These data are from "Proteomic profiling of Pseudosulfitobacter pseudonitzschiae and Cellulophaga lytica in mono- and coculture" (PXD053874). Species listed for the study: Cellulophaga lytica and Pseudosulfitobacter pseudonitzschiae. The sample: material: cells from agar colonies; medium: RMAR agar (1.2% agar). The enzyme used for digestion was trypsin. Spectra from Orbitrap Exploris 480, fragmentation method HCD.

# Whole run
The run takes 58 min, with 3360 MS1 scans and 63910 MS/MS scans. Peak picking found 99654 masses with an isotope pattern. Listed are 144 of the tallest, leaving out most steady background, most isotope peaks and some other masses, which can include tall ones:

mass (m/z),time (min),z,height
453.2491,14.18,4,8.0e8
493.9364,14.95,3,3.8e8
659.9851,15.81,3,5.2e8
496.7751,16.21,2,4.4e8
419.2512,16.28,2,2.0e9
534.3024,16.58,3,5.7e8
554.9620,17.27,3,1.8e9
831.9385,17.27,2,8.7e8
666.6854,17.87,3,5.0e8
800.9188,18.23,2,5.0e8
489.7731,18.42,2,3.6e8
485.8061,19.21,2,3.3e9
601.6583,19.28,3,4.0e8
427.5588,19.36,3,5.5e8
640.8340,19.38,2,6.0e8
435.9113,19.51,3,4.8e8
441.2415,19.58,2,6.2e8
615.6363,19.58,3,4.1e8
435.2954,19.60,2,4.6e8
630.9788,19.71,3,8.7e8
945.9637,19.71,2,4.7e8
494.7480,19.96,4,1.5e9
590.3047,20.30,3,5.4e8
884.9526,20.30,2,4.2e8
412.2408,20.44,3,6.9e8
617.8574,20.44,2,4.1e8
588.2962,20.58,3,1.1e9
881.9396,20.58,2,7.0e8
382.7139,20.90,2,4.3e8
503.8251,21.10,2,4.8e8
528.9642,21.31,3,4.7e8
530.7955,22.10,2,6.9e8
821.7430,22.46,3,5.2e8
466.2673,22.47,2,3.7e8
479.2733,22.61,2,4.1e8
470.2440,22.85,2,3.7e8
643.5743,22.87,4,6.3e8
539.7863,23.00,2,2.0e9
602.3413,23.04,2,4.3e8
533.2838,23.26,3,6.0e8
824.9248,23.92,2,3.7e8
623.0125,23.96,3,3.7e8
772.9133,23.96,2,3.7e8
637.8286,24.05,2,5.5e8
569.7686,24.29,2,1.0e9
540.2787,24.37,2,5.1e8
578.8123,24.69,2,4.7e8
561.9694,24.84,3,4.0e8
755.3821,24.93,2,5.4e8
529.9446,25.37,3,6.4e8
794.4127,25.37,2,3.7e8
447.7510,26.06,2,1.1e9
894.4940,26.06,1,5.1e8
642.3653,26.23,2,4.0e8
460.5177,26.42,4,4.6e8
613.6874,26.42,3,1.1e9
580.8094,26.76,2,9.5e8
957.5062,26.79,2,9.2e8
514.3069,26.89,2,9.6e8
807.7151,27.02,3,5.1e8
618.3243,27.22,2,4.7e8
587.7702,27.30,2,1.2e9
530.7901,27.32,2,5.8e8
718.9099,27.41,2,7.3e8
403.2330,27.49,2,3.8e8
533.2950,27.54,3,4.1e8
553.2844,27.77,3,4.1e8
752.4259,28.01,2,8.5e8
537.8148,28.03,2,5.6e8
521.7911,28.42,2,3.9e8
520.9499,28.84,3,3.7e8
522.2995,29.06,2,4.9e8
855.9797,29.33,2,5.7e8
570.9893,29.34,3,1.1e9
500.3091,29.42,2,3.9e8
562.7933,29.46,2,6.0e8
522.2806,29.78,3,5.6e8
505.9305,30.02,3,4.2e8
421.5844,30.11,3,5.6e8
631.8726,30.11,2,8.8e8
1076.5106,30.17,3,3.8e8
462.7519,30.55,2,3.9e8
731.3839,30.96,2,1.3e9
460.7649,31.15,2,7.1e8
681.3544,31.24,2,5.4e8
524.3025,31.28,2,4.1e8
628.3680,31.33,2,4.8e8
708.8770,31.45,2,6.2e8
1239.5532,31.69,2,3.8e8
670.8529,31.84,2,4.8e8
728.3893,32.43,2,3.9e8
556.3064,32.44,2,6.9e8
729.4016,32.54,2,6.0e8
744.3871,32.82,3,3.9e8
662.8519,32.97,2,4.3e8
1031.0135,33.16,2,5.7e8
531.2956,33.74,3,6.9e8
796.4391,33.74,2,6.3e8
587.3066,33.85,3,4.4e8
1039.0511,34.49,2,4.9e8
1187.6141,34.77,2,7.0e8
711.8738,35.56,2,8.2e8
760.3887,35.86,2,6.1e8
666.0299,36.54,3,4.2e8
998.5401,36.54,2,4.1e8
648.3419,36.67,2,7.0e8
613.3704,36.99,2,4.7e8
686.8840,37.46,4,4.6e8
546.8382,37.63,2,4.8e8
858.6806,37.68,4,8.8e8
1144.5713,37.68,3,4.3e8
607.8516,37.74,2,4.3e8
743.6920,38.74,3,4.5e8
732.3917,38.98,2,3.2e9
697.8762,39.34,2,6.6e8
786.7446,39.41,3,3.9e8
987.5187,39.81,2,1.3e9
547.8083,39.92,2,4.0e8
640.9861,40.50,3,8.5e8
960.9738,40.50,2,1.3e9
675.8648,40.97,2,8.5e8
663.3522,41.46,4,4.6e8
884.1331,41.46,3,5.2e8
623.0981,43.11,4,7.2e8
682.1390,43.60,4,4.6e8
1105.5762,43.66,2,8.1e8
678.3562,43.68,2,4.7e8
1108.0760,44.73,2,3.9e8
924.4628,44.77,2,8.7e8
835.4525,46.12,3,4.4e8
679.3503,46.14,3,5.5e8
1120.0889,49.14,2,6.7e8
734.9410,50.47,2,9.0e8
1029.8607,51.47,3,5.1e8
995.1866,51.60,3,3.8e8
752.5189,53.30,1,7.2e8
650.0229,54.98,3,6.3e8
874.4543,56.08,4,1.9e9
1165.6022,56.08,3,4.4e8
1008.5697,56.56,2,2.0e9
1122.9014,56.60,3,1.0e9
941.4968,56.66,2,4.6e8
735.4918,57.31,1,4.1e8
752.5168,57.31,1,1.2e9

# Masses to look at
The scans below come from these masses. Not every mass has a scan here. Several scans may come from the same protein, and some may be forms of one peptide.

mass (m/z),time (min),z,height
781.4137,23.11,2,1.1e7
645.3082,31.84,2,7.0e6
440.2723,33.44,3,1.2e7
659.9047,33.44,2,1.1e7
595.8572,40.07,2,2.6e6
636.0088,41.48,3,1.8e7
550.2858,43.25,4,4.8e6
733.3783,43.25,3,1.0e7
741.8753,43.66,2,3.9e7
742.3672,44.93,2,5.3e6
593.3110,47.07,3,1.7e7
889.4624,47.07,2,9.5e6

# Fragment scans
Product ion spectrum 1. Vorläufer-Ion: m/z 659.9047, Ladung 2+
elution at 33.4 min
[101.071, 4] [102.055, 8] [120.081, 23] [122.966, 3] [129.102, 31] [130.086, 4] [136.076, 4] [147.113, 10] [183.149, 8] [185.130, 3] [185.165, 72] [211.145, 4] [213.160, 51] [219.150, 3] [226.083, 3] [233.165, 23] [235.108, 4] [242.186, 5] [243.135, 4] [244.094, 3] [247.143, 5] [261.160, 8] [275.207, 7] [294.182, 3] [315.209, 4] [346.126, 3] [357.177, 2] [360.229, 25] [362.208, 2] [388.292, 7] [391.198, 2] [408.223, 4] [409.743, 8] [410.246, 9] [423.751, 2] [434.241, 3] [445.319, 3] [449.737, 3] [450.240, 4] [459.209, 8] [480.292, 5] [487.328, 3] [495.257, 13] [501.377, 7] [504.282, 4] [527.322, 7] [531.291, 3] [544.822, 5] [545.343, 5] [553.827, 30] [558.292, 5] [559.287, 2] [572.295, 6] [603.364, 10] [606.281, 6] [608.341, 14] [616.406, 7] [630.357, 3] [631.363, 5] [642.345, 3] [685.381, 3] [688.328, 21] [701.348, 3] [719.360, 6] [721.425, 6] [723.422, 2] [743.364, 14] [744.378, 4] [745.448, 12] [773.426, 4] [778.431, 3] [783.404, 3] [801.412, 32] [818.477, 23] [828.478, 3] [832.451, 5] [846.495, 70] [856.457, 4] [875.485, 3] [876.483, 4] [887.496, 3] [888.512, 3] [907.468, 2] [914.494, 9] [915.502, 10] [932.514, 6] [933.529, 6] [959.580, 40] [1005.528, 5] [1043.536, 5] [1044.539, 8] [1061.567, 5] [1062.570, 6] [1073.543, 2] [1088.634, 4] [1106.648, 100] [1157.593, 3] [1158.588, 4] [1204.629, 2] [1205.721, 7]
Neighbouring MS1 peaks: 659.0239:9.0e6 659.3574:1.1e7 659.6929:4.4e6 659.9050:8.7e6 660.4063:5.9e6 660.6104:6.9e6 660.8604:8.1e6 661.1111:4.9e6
Candidate sequences:
1) IVFITEDILKK, probability 99%
Matched peaks: 147.113 is y1; 275.207 is y2; 388.292 is y3; 501.377 is y4; 616.406 is y5; 745.448 is y6; 846.495 is y7; 423.751 is y7++; 959.580 is y8; 480.292 is y8++; 1106.648 is y9; 553.827 is y9++; 1205.721 is y10; 603.364 is y10++; 213.160 is b2; 360.229 is b3; 129.102 is y1-H2O; 130.086 is y1-NH3; 828.478 is y7-H2O; 1088.634 is y9-H2O; 544.822 is y9-H2O++; 185.165 is a2; 219.150 is VF-CO internal; 233.165 is FI-CO internal; 242.186 is LK internal; 247.143 is VF internal; 261.160 is FI internal; 346.126 is TED internal; 362.208 is FIT internal; 459.209 is ITED internal; 102.055 is immonium E; 120.081 is immonium F
Probable second peptide in the scan: KSTAGGGEIIENPILSNFK, 3+, precursor 659.02. Ions: 294.182 is y2; 408.223 is y3; 495.257 is y4; 559.287 is b7; 608.341 is y5; 688.328 is b8; 721.425 is y6; 801.412 is b9; 818.477 is y7; 914.494 is b10; 1043.536 is b11; 1061.567 is y9

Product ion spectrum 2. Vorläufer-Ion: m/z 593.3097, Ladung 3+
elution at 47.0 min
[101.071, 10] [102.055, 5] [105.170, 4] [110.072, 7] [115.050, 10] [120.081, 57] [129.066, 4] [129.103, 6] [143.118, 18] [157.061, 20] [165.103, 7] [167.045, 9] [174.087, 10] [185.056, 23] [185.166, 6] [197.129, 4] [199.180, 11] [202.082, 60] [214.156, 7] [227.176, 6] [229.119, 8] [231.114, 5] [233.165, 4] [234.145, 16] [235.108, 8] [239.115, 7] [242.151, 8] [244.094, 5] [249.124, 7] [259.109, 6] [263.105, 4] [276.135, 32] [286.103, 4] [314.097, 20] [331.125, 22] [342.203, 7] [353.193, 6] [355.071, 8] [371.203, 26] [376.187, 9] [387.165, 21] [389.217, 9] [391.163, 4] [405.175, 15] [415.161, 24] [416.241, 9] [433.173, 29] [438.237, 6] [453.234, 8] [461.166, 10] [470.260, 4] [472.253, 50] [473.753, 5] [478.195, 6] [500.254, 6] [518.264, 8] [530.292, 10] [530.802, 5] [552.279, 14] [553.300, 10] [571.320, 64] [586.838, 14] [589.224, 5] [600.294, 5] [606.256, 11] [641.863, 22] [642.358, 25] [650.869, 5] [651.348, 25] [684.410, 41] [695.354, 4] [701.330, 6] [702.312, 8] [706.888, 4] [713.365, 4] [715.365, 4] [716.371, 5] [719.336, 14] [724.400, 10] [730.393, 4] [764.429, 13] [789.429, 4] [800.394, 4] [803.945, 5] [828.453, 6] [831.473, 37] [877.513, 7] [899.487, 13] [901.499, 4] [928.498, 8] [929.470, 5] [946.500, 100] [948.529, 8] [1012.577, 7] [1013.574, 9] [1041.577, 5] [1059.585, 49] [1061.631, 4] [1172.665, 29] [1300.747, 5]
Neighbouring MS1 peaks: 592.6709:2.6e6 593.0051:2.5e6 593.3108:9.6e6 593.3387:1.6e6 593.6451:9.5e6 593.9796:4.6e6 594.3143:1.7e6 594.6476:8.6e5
Candidate sequences:
1) SNEFQLIDFLVTHSK, probability 99%
Matched peaks: 234.145 is y2; 371.203 is y3; 472.253 is y4; 571.320 is y5; 684.410 is y6; 831.473 is y7; 416.241 is y7++; 946.500 is y8; 473.753 is y8++; 1059.585 is y9; 530.292 is y9++; 1172.665 is y10; 586.838 is y10++; 650.869 is y11++; 724.400 is y12++; 202.082 is b2; 331.125 is b3; 478.195 is b4; 606.256 is b5; 719.336 is b6; 129.103 is y1-H2O; 353.193 is y3-H2O; 928.498 is y8-H2O; 929.470 is y8-NH3; 1041.577 is y9-H2O; 641.863 is y11-H2O++; 642.358 is y11-NH3++; 185.056 is b2-NH3; 314.097 is b3-NH3; 461.166 is b4-NH3; 589.224 is b5-NH3; 701.330 is b6-H2O; 702.312 is b6-NH3; 174.087 is a2; 199.180 is LI-CO internal; 214.156 is QL-CO internal; 227.176 is LI internal; 229.119 is ID internal; 235.108 is DF-CO internal; 239.115 is TH internal; 242.151 is QL internal; 244.094 is NE internal; 263.105 is DF internal; 276.135 is FQ internal; 342.203 is LID internal; 376.187 is IDF internal; 387.165 is EFQ-H2O internal; 389.217 is FQL internal; 391.163 is NEF internal; 405.175 is EFQ internal; 470.260 is QLID internal; 518.264 is EFQL internal; 101.071 is immonium Q; 102.055 is immonium E; 110.072 is immonium H; 120.081 is immonium F
Probable second peptide in the scan: GIDTEKAIALIVNGFSK, 3+, precursor 592.67. Ions: 438.237 is y4; 552.279 is y5; 651.348 is y6; 715.365 is b7; 764.429 is y7; 828.453 is b8; 877.513 is y8; 899.487 is b9; 1061.631 is y10

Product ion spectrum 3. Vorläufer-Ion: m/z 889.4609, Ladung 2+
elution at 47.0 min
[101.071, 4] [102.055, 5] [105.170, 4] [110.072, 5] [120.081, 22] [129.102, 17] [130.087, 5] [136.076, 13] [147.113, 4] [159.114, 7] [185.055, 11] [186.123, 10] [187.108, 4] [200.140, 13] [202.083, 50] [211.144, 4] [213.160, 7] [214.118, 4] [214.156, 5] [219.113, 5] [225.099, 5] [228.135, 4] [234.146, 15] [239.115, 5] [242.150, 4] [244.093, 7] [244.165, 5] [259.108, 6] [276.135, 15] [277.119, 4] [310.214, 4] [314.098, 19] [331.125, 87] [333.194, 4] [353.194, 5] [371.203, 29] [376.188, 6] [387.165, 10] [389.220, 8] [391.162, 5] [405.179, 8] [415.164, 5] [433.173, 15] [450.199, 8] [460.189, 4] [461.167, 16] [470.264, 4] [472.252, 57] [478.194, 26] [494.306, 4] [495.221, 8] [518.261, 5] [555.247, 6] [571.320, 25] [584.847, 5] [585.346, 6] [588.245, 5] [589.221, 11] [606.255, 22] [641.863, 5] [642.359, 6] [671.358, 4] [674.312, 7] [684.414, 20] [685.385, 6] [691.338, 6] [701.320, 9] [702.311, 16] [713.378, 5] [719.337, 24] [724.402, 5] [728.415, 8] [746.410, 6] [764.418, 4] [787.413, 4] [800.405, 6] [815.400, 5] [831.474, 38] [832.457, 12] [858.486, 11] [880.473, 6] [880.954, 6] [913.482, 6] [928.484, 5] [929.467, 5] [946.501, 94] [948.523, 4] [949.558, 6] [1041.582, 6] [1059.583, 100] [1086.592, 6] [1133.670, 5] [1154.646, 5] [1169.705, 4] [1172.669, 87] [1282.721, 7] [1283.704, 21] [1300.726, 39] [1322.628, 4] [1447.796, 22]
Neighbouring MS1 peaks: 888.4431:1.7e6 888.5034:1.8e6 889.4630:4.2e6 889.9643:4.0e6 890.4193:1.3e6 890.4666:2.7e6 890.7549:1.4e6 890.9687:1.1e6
The same neutral mass as scan 2, at another charge and at about the same time. Shared peaks include scan 2's y3, y4, y5, y7, y8, y9, y10 and y12++.
Candidate sequences:
1) SNEFQLIDFLVTHSK, probability 99%
Matched peaks: 147.113 is y1; 234.146 is y2; 371.203 is y3; 472.252 is y4; 571.320 is y5; 831.474 is y7; 946.501 is y8; 1059.583 is y9; 1172.669 is y10; 1300.726 is y11; 1447.796 is y12; 724.402 is y12++; 202.083 is b2; 331.125 is b3; 478.194 is b4; 606.255 is b5; 719.337 is b6; 129.102 is y1-H2O; 130.087 is y1-NH3; 353.194 is y3-H2O; 928.484 is y8-H2O; 929.467 is y8-NH3; 1041.582 is y9-H2O; 1282.721 is y11-H2O; 1283.704 is y11-NH3; 641.863 is y11-H2O++; 642.359 is y11-NH3++; 185.055 is b2-NH3; 314.098 is b3-NH3; 461.167 is b4-NH3; 588.245 is b5-H2O; 589.221 is b5-NH3; 701.320 is b6-H2O; 702.311 is b6-NH3; 815.400 is b7-NH3; 450.199 is a4; 691.338 is a6; 880.954 is precursor-NH3++; 213.160 is LV internal; 214.156 is QL-CO internal; 225.099 is HS internal; 239.115 is TH internal; 242.150 is QL internal; 244.093 is NE internal; 259.108 is EF-H2O internal; 276.135 is FQ internal; 277.119 is EF internal; 376.188 is IDF internal; 387.165 is EFQ-H2O internal; 389.220 is FQL internal; 391.162 is NEF internal; 405.179 is EFQ internal; 470.264 is QLID internal; 518.261 is EFQL internal; 101.071 is immonium Q; 102.055 is immonium E; 110.072 is immonium H; 120.081 is immonium F

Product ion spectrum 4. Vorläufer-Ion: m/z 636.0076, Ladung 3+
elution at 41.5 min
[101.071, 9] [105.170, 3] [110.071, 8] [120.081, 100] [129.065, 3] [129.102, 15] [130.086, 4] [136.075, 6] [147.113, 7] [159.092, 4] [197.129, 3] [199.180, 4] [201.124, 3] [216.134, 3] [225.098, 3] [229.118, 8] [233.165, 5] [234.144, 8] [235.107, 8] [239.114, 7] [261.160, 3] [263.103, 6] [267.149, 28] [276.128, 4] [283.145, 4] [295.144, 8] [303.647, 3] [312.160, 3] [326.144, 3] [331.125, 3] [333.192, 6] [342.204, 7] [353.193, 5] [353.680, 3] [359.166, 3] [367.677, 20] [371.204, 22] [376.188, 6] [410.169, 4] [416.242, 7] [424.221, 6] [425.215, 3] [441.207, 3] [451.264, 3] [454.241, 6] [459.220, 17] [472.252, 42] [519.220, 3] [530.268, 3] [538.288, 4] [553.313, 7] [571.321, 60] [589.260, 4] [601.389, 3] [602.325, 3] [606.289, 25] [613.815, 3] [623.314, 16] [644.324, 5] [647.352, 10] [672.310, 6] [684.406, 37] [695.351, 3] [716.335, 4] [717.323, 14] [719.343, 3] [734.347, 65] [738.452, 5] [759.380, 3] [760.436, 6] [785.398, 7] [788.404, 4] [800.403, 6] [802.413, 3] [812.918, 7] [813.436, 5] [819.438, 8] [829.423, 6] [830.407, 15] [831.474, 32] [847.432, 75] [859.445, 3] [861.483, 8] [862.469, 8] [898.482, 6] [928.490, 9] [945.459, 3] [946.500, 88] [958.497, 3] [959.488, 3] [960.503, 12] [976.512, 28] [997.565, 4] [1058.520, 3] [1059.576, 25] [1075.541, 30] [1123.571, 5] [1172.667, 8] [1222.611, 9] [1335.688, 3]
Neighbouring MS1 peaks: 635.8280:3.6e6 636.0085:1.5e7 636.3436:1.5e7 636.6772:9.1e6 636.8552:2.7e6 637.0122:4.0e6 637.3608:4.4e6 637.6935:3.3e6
Against scan 2, the neutral mass is about 128.09 Da heavier. The peaks in common include that scan's y4, y5, y6, y7, y7++, y8, y9 and y10. Shifted by that mass: that scan's b3 to 459.220 (b4 here), b4 to 606.289 (b5 here), b5 to 734.347 (b6 here), b6 to 847.432 (b7 here).
Candidate sequences:
1) KSNEFQLIDFLVTHSK, probability 99%
Matched peaks: 147.113 is y1; 234.144 is y2; 371.204 is y3; 472.252 is y4; 571.321 is y5; 684.406 is y6; 831.474 is y7; 416.242 is y7++; 946.500 is y8; 1059.576 is y9; 1172.667 is y10; 216.134 is b2; 459.220 is b4; 606.289 is b5; 303.647 is b5++; 734.347 is b6; 367.677 is b6++; 847.432 is b7; 424.221 is b7++; 1075.541 is b9; 1222.611 is b10; 1335.688 is b11; 129.102 is y1-H2O; 130.086 is y1-NH3; 353.193 is y3-H2O; 454.241 is y4-H2O; 553.313 is y5-H2O; 928.490 is y8-H2O; 441.207 is b4-H2O; 589.260 is b5-NH3; 716.335 is b6-H2O; 717.323 is b6-NH3; 359.166 is b6-NH3++; 829.423 is b7-H2O; 830.407 is b7-NH3; 1058.520 is b9-NH3; 819.438 is a7; 201.124 is VT internal; 225.098 is HS internal; 229.118 is ID internal; 233.165 is FL-CO internal; 235.107 is DF-CO internal; 239.114 is TH internal; 261.160 is FL internal; 263.103 is DF internal; 326.144 is THS internal; 331.125 is SNE internal; 342.204 is LID internal; 376.188 is IDF internal; 425.215 is VTHS internal; 451.264 is LVTH internal; 519.220 is NEFQ internal; 101.071 is immonium Q; 110.071 is immonium H; 120.081 is immonium F

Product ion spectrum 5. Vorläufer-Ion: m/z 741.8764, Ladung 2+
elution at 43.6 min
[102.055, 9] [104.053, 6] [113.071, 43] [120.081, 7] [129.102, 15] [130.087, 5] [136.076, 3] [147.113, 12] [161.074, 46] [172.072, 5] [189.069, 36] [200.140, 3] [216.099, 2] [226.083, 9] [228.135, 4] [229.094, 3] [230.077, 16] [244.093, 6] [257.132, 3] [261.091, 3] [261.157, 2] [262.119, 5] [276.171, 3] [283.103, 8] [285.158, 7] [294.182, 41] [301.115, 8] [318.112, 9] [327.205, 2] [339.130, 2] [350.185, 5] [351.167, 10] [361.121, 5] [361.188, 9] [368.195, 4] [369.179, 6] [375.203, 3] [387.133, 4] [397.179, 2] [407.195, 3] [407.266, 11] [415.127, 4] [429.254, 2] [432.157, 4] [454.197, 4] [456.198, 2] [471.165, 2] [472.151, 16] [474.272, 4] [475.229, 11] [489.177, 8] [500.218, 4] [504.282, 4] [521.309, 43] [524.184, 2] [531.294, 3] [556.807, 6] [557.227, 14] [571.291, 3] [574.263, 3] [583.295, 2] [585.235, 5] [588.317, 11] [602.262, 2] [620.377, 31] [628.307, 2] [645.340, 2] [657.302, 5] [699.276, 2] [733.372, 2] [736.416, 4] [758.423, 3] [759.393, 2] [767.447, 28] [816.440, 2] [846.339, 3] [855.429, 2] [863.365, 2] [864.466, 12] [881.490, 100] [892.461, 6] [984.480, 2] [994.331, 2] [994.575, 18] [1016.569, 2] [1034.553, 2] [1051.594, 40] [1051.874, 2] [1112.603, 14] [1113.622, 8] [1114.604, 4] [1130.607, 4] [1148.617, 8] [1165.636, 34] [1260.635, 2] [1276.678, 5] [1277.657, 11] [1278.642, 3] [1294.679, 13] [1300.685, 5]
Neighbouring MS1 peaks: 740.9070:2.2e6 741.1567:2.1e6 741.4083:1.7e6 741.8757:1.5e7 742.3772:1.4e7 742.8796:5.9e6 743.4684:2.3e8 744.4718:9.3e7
Candidate sequences:
1) GMENGINFVNIFK, probability 99%
Matched peaks: 147.113 is y1; 294.182 is y2; 407.266 is y3; 521.309 is y4; 620.377 is y5; 767.447 is y6; 881.490 is y7; 994.575 is y8; 1051.594 is y9; 1165.636 is y10; 1294.679 is y11; 189.069 is b2; 318.112 is b3; 432.157 is b4; 489.177 is b5; 602.262 is b6; 863.365 is b8; 129.102 is y1-H2O; 130.087 is y1-NH3; 276.171 is y2-H2O; 504.282 is y4-NH3; 864.466 is y7-NH3; 1148.617 is y10-NH3; 1276.678 is y11-H2O; 1277.657 is y11-NH3; 415.127 is b4-NH3; 471.165 is b5-H2O; 472.151 is b5-NH3; 585.235 is b6-NH3; 699.276 is b7-NH3; 846.339 is b8-NH3; 161.074 is a2; 574.263 is a6; 172.072 is NG internal; 200.140 is IN-CO internal; 216.099 is EN-CO internal; 226.083 is EN-H2O internal; 228.135 is IN internal; 244.093 is EN internal; 261.091 is ME internal; 262.119 is NF internal; 283.103 is ENG-H2O internal; 285.158 is NGI internal; 301.115 is ENG internal; 327.205 is VNI internal; 361.188 is NFV internal; 375.203 is INF internal; 474.272 is INFV internal; 475.229 is NFVN internal; 102.055 is immonium E; 104.053 is immonium M; 120.081 is immonium F
Probable second peptide in the scan: DNMYIADVSTPAQMFHILR, 3+, precursor 741.36. Ions: 230.077 is b2; 361.121 is b3; 524.184 is b4; 1112.603 is y9; 1300.685 is y11

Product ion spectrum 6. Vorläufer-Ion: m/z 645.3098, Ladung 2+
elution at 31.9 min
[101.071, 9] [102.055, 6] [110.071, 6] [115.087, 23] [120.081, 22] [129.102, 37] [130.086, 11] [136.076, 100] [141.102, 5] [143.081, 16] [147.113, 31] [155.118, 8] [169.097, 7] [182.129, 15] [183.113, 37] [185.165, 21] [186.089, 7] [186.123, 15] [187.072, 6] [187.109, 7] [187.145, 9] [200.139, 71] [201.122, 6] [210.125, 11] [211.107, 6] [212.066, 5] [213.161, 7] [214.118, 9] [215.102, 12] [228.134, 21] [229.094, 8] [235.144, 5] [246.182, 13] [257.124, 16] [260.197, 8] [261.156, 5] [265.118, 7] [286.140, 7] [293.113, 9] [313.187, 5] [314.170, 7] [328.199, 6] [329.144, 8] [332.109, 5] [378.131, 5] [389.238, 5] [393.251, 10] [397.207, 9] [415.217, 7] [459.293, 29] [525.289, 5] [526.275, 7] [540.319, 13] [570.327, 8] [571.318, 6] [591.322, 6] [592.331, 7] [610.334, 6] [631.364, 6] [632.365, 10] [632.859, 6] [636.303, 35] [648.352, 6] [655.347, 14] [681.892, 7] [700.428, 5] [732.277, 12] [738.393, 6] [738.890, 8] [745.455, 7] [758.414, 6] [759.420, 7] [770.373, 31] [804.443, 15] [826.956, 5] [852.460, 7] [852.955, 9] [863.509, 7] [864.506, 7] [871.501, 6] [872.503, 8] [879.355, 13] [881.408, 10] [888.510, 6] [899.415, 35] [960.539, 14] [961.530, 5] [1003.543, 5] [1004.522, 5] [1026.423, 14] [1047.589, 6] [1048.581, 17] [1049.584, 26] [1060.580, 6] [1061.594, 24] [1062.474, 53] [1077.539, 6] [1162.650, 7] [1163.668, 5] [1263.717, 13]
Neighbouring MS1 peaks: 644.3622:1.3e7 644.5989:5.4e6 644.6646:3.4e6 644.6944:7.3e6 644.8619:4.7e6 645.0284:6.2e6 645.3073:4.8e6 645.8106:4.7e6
Candidate sequences:
1) QVYEDDFFVK, probability 99%
Matched peaks: 147.113 is y1; 246.182 is y2; 393.251 is y3; 540.319 is y4; 655.347 is y5; 770.373 is y6; 899.415 is y7; 1062.474 is y8; 228.134 is b2; 129.102 is y1-H2O; 130.086 is y1-NH3; 881.408 is y7-H2O; 210.125 is b2-H2O; 211.107 is b2-NH3; 732.277 is b6-H2O; 879.355 is b7-H2O; 1026.423 is b8-H2O; 101.071 is a1; 200.139 is a2; 636.303 is precursor-H2O++; 265.118 is YE-CO internal; 293.113 is YE internal; 378.131 is DDF internal; 102.055 is immonium E; 120.081 is immonium F; 136.076 is immonium Y

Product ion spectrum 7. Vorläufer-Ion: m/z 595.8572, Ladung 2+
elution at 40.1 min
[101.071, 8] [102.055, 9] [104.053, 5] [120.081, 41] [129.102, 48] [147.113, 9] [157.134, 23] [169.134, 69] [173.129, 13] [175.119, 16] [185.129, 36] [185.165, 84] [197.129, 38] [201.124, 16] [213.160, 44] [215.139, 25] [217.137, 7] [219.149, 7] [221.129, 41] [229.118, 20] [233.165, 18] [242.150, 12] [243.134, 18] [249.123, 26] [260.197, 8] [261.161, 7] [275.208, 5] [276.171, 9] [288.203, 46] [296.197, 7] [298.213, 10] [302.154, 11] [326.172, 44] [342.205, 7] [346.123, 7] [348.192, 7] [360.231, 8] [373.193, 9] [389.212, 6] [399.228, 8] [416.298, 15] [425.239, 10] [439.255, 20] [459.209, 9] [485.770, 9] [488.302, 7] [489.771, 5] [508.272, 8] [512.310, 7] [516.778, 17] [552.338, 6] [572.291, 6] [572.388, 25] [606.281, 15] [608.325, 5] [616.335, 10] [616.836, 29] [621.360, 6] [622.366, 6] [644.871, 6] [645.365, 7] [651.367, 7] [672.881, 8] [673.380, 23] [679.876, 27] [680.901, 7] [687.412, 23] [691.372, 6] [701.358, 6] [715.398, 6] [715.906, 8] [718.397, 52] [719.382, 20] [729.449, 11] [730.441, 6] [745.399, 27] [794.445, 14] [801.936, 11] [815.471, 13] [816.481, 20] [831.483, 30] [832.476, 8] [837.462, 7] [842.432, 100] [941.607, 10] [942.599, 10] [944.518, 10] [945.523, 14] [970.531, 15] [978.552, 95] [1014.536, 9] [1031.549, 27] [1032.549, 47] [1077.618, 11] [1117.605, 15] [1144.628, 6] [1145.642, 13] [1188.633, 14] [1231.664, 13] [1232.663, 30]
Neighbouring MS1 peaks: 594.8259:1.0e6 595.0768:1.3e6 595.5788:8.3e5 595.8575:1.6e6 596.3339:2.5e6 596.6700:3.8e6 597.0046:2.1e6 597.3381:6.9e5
Against scan 1, this peptide measures about 128.10 Da lighter. The peaks in common include that scan's b2, b3 and y1. Shifted by that mass: scan 1's y3 to 260.197 (y2 here), y5 to 488.302 (y4 here), y7 to 718.397 (y6 here), y8 to 831.483 (y7 here), y9 to 978.552 (y8 here).
Candidate sequences:
1) IVFITEDILK, probability 99%
Matched peaks: 147.113 is y1; 260.197 is y2; 488.302 is y4; 718.397 is y6; 831.483 is y7; 978.552 is y8; 1077.618 is y9; 213.160 is b2; 360.231 is b3; 129.102 is y1-H2O; 185.165 is a2; 342.205 is DIL internal; 346.123 is TED internal; 459.209 is ITED internal; 102.055 is immonium E; 120.081 is immonium F
Probable second peptide in the scan: IALMGLAFKPNIDDLR, 3+, precursor 596.34. Ions: 175.119 is y1; 185.129 is b2; 288.203 is y2; 298.213 is b3; 842.432 is y7; 970.531 is y8; 1117.605 is y9; 1188.633 is y10

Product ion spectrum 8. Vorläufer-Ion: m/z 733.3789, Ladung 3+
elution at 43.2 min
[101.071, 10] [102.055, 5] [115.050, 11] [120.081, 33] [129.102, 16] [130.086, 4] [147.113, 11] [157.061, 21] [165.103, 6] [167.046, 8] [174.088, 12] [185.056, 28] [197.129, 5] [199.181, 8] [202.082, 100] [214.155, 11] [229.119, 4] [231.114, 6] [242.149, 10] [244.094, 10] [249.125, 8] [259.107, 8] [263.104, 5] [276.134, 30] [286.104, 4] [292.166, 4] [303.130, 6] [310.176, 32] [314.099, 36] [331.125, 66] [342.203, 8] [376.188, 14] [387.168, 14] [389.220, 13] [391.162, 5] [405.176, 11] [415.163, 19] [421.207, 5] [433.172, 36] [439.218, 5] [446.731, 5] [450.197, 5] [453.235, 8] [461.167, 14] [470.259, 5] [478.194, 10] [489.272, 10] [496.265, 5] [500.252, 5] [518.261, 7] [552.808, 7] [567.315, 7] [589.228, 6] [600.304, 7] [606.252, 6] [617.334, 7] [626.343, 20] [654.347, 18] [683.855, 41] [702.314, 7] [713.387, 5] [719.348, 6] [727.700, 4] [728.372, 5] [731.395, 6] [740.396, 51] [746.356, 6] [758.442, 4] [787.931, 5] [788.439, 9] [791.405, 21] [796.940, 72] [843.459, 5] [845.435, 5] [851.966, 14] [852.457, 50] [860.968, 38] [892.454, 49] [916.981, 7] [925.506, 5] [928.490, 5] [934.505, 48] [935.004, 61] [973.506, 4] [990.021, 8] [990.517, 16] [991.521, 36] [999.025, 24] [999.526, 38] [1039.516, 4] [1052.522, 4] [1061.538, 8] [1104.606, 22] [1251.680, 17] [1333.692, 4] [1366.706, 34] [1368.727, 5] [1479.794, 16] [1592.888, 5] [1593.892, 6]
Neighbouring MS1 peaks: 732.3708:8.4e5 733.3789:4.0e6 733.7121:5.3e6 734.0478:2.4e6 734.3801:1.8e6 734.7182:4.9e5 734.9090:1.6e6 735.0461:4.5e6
Compared with scan 2, the neutral mass is about 420.21 Da heavier. Recurring here: scan 2's b2, b3, b4 and b5. Shifted by that mass: scan 2's y2 to 654.347 (y5 here), y3 to 791.405 (y6 here), y4 to 892.454 (y7 here), y5 to 991.521 (y8 here), y6 to 1104.606 (y9 here).
Candidate sequences:
1) SNEFQLIDFLVTHSKEYK, probability 99%
Matched peaks: 147.113 is y1; 310.176 is y2; 439.218 is y3; 567.315 is y4; 654.347 is y5; 791.405 is y6; 892.454 is y7; 446.731 is y7++; 991.521 is y8; 496.265 is y8++; 1104.606 is y9; 552.808 is y9++; 1251.680 is y10; 626.343 is y10++; 1366.706 is y11; 683.855 is y11++; 1479.794 is y12; 740.396 is y12++; 796.940 is y13++; 860.968 is y14++; 934.505 is y15++; 999.025 is y16++; 202.082 is b2; 331.125 is b3; 478.194 is b4; 606.252 is b5; 129.102 is y1-H2O; 130.086 is y1-NH3; 292.166 is y2-H2O; 421.207 is y3-H2O; 973.506 is y8-H2O; 617.334 is y10-H2O++; 731.395 is y12-H2O++; 787.931 is y13-H2O++; 851.966 is y14-H2O++; 852.457 is y14-NH3++; 925.506 is y15-H2O++; 990.021 is y16-H2O++; 990.517 is y16-NH3++; 185.056 is b2-NH3; 314.099 is b3-NH3; 461.167 is b4-NH3; 589.228 is b5-NH3; 702.314 is b6-NH3; 174.088 is a2; 303.130 is a3; 450.197 is a4; 727.700 is precursor-NH3+++; 214.155 is QL-CO internal; 229.119 is ID internal; 242.149 is QL internal; 244.094 is NE internal; 263.104 is DF internal; 276.134 is FQ internal; 342.203 is LID internal; 376.188 is IDF internal; 387.168 is EFQ-H2O internal; 389.220 is FQL internal; 391.162 is NEF internal; 405.176 is EFQ internal; 470.259 is QLID internal; 489.272 is LIDF internal; 518.261 is EFQL internal; 101.071 is immonium Q; 102.055 is immonium E; 120.081 is immonium F; 788.439 is y13-H2O++ isotope; 935.004 is y15++ isotope; 999.526 is y16++ isotope

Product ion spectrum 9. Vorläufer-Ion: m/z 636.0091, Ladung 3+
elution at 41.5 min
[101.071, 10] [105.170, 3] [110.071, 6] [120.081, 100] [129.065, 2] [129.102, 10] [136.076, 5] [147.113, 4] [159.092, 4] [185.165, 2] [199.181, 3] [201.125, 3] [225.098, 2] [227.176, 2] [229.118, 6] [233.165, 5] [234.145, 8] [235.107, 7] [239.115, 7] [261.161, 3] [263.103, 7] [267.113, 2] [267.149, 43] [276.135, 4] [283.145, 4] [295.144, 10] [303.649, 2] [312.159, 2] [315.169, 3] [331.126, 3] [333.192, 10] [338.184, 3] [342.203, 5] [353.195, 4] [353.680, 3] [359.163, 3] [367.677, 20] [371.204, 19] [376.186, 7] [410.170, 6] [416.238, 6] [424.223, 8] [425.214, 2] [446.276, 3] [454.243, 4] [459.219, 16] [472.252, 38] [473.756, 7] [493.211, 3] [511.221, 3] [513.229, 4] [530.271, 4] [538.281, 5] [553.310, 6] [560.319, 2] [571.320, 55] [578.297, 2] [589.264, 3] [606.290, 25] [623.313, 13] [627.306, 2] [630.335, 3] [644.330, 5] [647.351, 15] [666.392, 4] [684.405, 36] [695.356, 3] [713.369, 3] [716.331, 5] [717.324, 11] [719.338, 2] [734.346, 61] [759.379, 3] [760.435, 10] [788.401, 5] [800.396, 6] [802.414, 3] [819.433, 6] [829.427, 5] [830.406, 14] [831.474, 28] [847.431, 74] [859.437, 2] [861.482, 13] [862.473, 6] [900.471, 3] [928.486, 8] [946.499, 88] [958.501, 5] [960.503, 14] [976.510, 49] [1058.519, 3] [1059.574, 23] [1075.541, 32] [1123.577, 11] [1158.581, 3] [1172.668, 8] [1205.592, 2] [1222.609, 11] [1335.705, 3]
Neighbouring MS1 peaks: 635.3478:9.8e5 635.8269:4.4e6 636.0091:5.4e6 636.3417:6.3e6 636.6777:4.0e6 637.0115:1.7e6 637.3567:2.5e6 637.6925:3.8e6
The same precursor as scan 4 and at about the same time. The peaks in common include that scan's y4, y5, y6, y7, y7++, y8, y9 and y10.
Candidate sequences:
1) KSNEFQLIDFLVTHSK, probability 99%
Matched peaks: 147.113 is y1; 234.145 is y2; 371.204 is y3; 472.252 is y4; 571.320 is y5; 684.405 is y6; 831.474 is y7; 416.238 is y7++; 946.499 is y8; 473.756 is y8++; 1059.574 is y9; 1172.668 is y10; 459.219 is b4; 606.290 is b5; 303.649 is b5++; 734.346 is b6; 367.677 is b6++; 847.431 is b7; 424.223 is b7++; 1075.541 is b9; 1222.609 is b10; 1335.705 is b11; 129.102 is y1-H2O; 353.195 is y3-H2O; 454.243 is y4-H2O; 553.310 is y5-H2O; 666.392 is y6-H2O; 928.486 is y8-H2O; 589.264 is b5-NH3; 716.331 is b6-H2O; 717.324 is b6-NH3; 359.163 is b6-NH3++; 829.427 is b7-H2O; 830.406 is b7-NH3; 1058.519 is b9-NH3; 1205.592 is b10-NH3; 578.297 is a5; 819.433 is a7; 630.335 is precursor-NH3+++; 199.181 is LI-CO internal; 201.125 is VT internal; 225.098 is HS internal; 227.176 is LI internal; 229.118 is ID internal; 233.165 is FL-CO internal; 235.107 is DF-CO internal; 239.115 is TH internal; 261.161 is FL internal; 263.103 is DF internal; 276.135 is FQ internal; 331.126 is SNE internal; 338.184 is VTH internal; 342.203 is LID internal; 376.186 is IDF internal; 425.214 is VTHS internal; 101.071 is immonium Q; 110.071 is immonium H; 120.081 is immonium F

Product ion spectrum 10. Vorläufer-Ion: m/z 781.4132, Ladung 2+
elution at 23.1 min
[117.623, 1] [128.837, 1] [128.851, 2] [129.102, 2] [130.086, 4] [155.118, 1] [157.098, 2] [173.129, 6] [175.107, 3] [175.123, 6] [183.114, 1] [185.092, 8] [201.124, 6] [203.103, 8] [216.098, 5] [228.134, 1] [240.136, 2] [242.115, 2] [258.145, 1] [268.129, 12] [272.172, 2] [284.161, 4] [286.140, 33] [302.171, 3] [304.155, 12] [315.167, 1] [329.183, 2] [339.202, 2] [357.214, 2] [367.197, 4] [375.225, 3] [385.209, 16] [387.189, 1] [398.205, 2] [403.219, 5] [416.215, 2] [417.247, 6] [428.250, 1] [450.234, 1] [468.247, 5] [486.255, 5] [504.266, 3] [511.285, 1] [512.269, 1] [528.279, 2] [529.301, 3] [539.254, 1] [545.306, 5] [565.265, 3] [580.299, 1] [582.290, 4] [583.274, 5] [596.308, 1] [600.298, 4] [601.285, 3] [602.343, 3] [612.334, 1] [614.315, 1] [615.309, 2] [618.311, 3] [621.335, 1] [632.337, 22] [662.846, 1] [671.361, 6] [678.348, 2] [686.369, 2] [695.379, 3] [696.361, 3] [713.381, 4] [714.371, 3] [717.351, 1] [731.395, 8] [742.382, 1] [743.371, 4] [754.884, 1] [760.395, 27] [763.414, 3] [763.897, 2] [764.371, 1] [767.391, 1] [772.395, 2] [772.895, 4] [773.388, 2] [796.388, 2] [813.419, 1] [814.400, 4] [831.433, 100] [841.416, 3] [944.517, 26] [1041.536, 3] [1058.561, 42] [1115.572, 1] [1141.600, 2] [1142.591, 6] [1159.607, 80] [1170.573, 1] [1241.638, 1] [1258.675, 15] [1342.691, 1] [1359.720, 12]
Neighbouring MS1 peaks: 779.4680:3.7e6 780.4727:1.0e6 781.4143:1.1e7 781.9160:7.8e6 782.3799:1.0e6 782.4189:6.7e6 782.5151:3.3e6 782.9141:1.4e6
Candidate sequences:
1) TTTVTNIAQSQIER, probability 99%
Matched peaks: 417.247 is y3; 545.306 is y4; 632.337 is y5; 760.395 is y6; 831.433 is y7; 416.215 is y7++; 944.517 is y8; 1058.561 is y9; 1159.607 is y10; 1359.720 is y12; 203.103 is b2; 304.155 is b3; 403.219 is b4; 504.266 is b5; 618.311 is b6; 731.395 is b7; 1258.675 is b12; 528.279 is y4-NH3; 615.309 is y5-NH3; 742.382 is y6-H2O; 743.371 is y6-NH3; 813.419 is y7-H2O; 814.400 is y7-NH3; 1041.536 is y9-NH3; 1141.600 is y10-H2O; 1142.591 is y10-NH3; 621.335 is y11-NH3++; 1342.691 is y12-NH3; 671.361 is y12-H2O++; 185.092 is b2-H2O; 286.140 is b3-H2O; 385.209 is b4-H2O; 486.255 is b5-H2O; 600.298 is b6-H2O; 601.285 is b6-NH3; 713.381 is b7-H2O; 714.371 is b7-NH3; 1241.638 is b12-NH3; 175.107 is a2; 375.225 is a4; 772.895 is precursor-NH3++; 173.129 is TV-CO internal; 183.114 is TV-H2O internal; 201.124 is TV internal; 216.098 is TN internal; 228.134 is NI internal; 284.161 is TTV-H2O internal; 302.171 is TTV internal; 315.167 is VTN internal; 329.183 is TNI internal; 428.250 is VTNI internal

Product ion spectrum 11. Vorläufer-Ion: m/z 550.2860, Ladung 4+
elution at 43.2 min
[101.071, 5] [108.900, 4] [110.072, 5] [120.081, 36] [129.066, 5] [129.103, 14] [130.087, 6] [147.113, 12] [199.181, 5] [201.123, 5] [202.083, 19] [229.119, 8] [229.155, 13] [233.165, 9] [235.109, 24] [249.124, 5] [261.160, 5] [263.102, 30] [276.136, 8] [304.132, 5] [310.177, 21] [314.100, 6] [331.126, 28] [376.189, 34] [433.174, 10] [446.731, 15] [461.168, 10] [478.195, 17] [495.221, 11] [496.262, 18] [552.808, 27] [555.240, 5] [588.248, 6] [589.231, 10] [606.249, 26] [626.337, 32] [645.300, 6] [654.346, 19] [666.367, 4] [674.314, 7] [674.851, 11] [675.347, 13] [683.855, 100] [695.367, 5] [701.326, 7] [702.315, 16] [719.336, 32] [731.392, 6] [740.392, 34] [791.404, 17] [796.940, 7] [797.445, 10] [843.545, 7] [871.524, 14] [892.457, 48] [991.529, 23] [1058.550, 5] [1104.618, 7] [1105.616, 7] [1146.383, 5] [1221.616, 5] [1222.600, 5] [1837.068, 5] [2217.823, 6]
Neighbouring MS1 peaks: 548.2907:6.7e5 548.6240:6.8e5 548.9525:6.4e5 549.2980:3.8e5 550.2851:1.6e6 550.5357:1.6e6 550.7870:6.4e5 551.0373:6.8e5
The same neutral mass as scan 8, in a different charge state and at about the same time. Shared peaks include scan 8's y8, y8++, y9, y9++, y10++, y11++, y12++ and y13++.
Candidate sequences:
1) SNEFQLIDFLVTHSKEYK, probability 99%
Matched peaks: 147.113 is y1; 310.177 is y2; 654.346 is y5; 791.404 is y6; 892.457 is y7; 446.731 is y7++; 991.529 is y8; 496.262 is y8++; 1104.618 is y9; 552.808 is y9++; 626.337 is y10++; 683.855 is y11++; 740.392 is y12++; 796.940 is y13++; 202.083 is b2; 331.126 is b3; 478.195 is b4; 606.249 is b5; 719.336 is b6; 129.103 is y1-H2O; 130.087 is y1-NH3; 674.851 is y11-H2O++; 675.347 is y11-NH3++; 731.392 is y12-H2O++; 314.100 is b3-NH3; 461.168 is b4-NH3; 588.248 is b5-H2O; 589.231 is b5-NH3; 701.326 is b6-H2O; 702.315 is b6-NH3; 201.123 is VT internal; 229.119 is ID internal; 233.165 is FL-CO internal; 235.109 is DF-CO internal; 261.160 is FL internal; 263.102 is DF internal; 276.136 is FQ internal; 376.189 is IDF internal; 101.071 is immonium Q; 110.072 is immonium H; 120.081 is immonium F; 797.445 is y13++ isotope; 1105.616 is y9 isotope

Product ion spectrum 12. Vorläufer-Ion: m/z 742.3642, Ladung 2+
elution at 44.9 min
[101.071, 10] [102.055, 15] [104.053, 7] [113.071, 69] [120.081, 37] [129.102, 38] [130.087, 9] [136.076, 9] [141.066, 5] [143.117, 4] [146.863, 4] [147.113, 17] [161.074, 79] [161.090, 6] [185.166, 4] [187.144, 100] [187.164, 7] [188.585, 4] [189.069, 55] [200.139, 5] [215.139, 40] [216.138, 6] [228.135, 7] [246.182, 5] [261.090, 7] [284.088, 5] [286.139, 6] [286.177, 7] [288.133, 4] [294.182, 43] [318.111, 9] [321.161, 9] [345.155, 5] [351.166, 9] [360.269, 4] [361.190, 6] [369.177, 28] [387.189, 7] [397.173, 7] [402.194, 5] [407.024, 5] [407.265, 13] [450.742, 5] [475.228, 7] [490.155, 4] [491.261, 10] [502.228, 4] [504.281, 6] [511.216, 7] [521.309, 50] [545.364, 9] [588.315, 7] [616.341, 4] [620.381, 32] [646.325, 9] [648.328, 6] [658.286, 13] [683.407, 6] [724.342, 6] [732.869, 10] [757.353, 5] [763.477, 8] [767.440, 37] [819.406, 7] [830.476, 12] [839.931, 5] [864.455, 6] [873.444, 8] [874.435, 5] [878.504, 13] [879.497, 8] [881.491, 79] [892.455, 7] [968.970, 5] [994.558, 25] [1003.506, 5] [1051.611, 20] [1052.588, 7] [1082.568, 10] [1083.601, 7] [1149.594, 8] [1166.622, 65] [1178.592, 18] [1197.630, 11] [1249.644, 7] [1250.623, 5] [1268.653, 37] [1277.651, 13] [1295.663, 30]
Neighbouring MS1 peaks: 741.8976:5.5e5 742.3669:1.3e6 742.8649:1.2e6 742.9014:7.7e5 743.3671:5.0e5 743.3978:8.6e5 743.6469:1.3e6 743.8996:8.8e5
Compared with scan 5, the neutral mass is about 0.98 Da heavier. Recurring here: scan 5's y2, y3, y4, y5, y6, y7, y8 and y9. Shifted by that mass: that scan's b5 to 490.155, y10 to 1166.622, y11 to 1295.663.
Candidate sequences:
1) GMEN[Deamidated]GINFVNIFK, probability 90%
Matched peaks: 147.113 is y1; 294.182 is y2; 407.265 is y3; 521.309 is y4; 620.381 is y5; 767.440 is y6; 881.491 is y7; 994.558 is y8; 1051.611 is y9; 1166.622 is y10; 1295.663 is y11; 648.328 is y11++; 189.069 is b2; 318.111 is b3; 490.155 is b5; 129.102 is y1-H2O; 130.087 is y1-NH3; 504.281 is y4-NH3; 864.455 is y7-NH3; 1149.594 is y10-NH3; 1277.651 is y11-H2O; 161.074 is a2; 200.139 is IN-CO internal; 228.135 is IN internal; 261.090 is ME internal; 286.139 is N[Deamidated]GI internal; 361.190 is NFV internal; 475.228 is NFVN internal; 102.055 is immonium E; 104.053 is immonium M; 120.081 is immonium F

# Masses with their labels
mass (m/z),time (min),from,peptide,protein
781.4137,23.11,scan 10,TTTVTNIAQSQIER,Uncharacterized protein (F0RAP9)
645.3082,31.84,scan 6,QVYEDDFFVK,Uncharacterized protein (F0RAP9)
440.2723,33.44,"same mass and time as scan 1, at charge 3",IVFITEDILKK,Uncharacterized protein (F0RAP9)
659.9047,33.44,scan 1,IVFITEDILKK,Uncharacterized protein (F0RAP9)
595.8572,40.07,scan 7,IVFITEDILK,Uncharacterized protein (F0RAP9)
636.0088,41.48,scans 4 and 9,KSNEFQLIDFLVTHSK,Uncharacterized protein (F0RAP9)
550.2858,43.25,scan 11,SNEFQLIDFLVTHSKEYK,Uncharacterized protein (F0RAP9)
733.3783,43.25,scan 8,SNEFQLIDFLVTHSKEYK,Uncharacterized protein (F0RAP9)
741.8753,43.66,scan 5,GMENGINFVNIFK,Uncharacterized protein (F0RAP9)
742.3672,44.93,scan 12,GMEN[Deamidated]GINFVNIFK,Uncharacterized protein (F0RAP9)
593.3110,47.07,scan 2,SNEFQLIDFLVTHSK,Uncharacterized protein (F0RAP9)
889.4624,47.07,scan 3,SNEFQLIDFLVTHSK,Uncharacterized protein (F0RAP9)

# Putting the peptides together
- Scans 1, 2, 3, 4, 5, 6, 7, 8, 9, 10, 11 and 12: 8 peptides of Uncharacterized protein (Celly_0607, F0RAP9). These scans cover residues 81-91, 136-162, 188-197 and 225-243 of its 245 residues.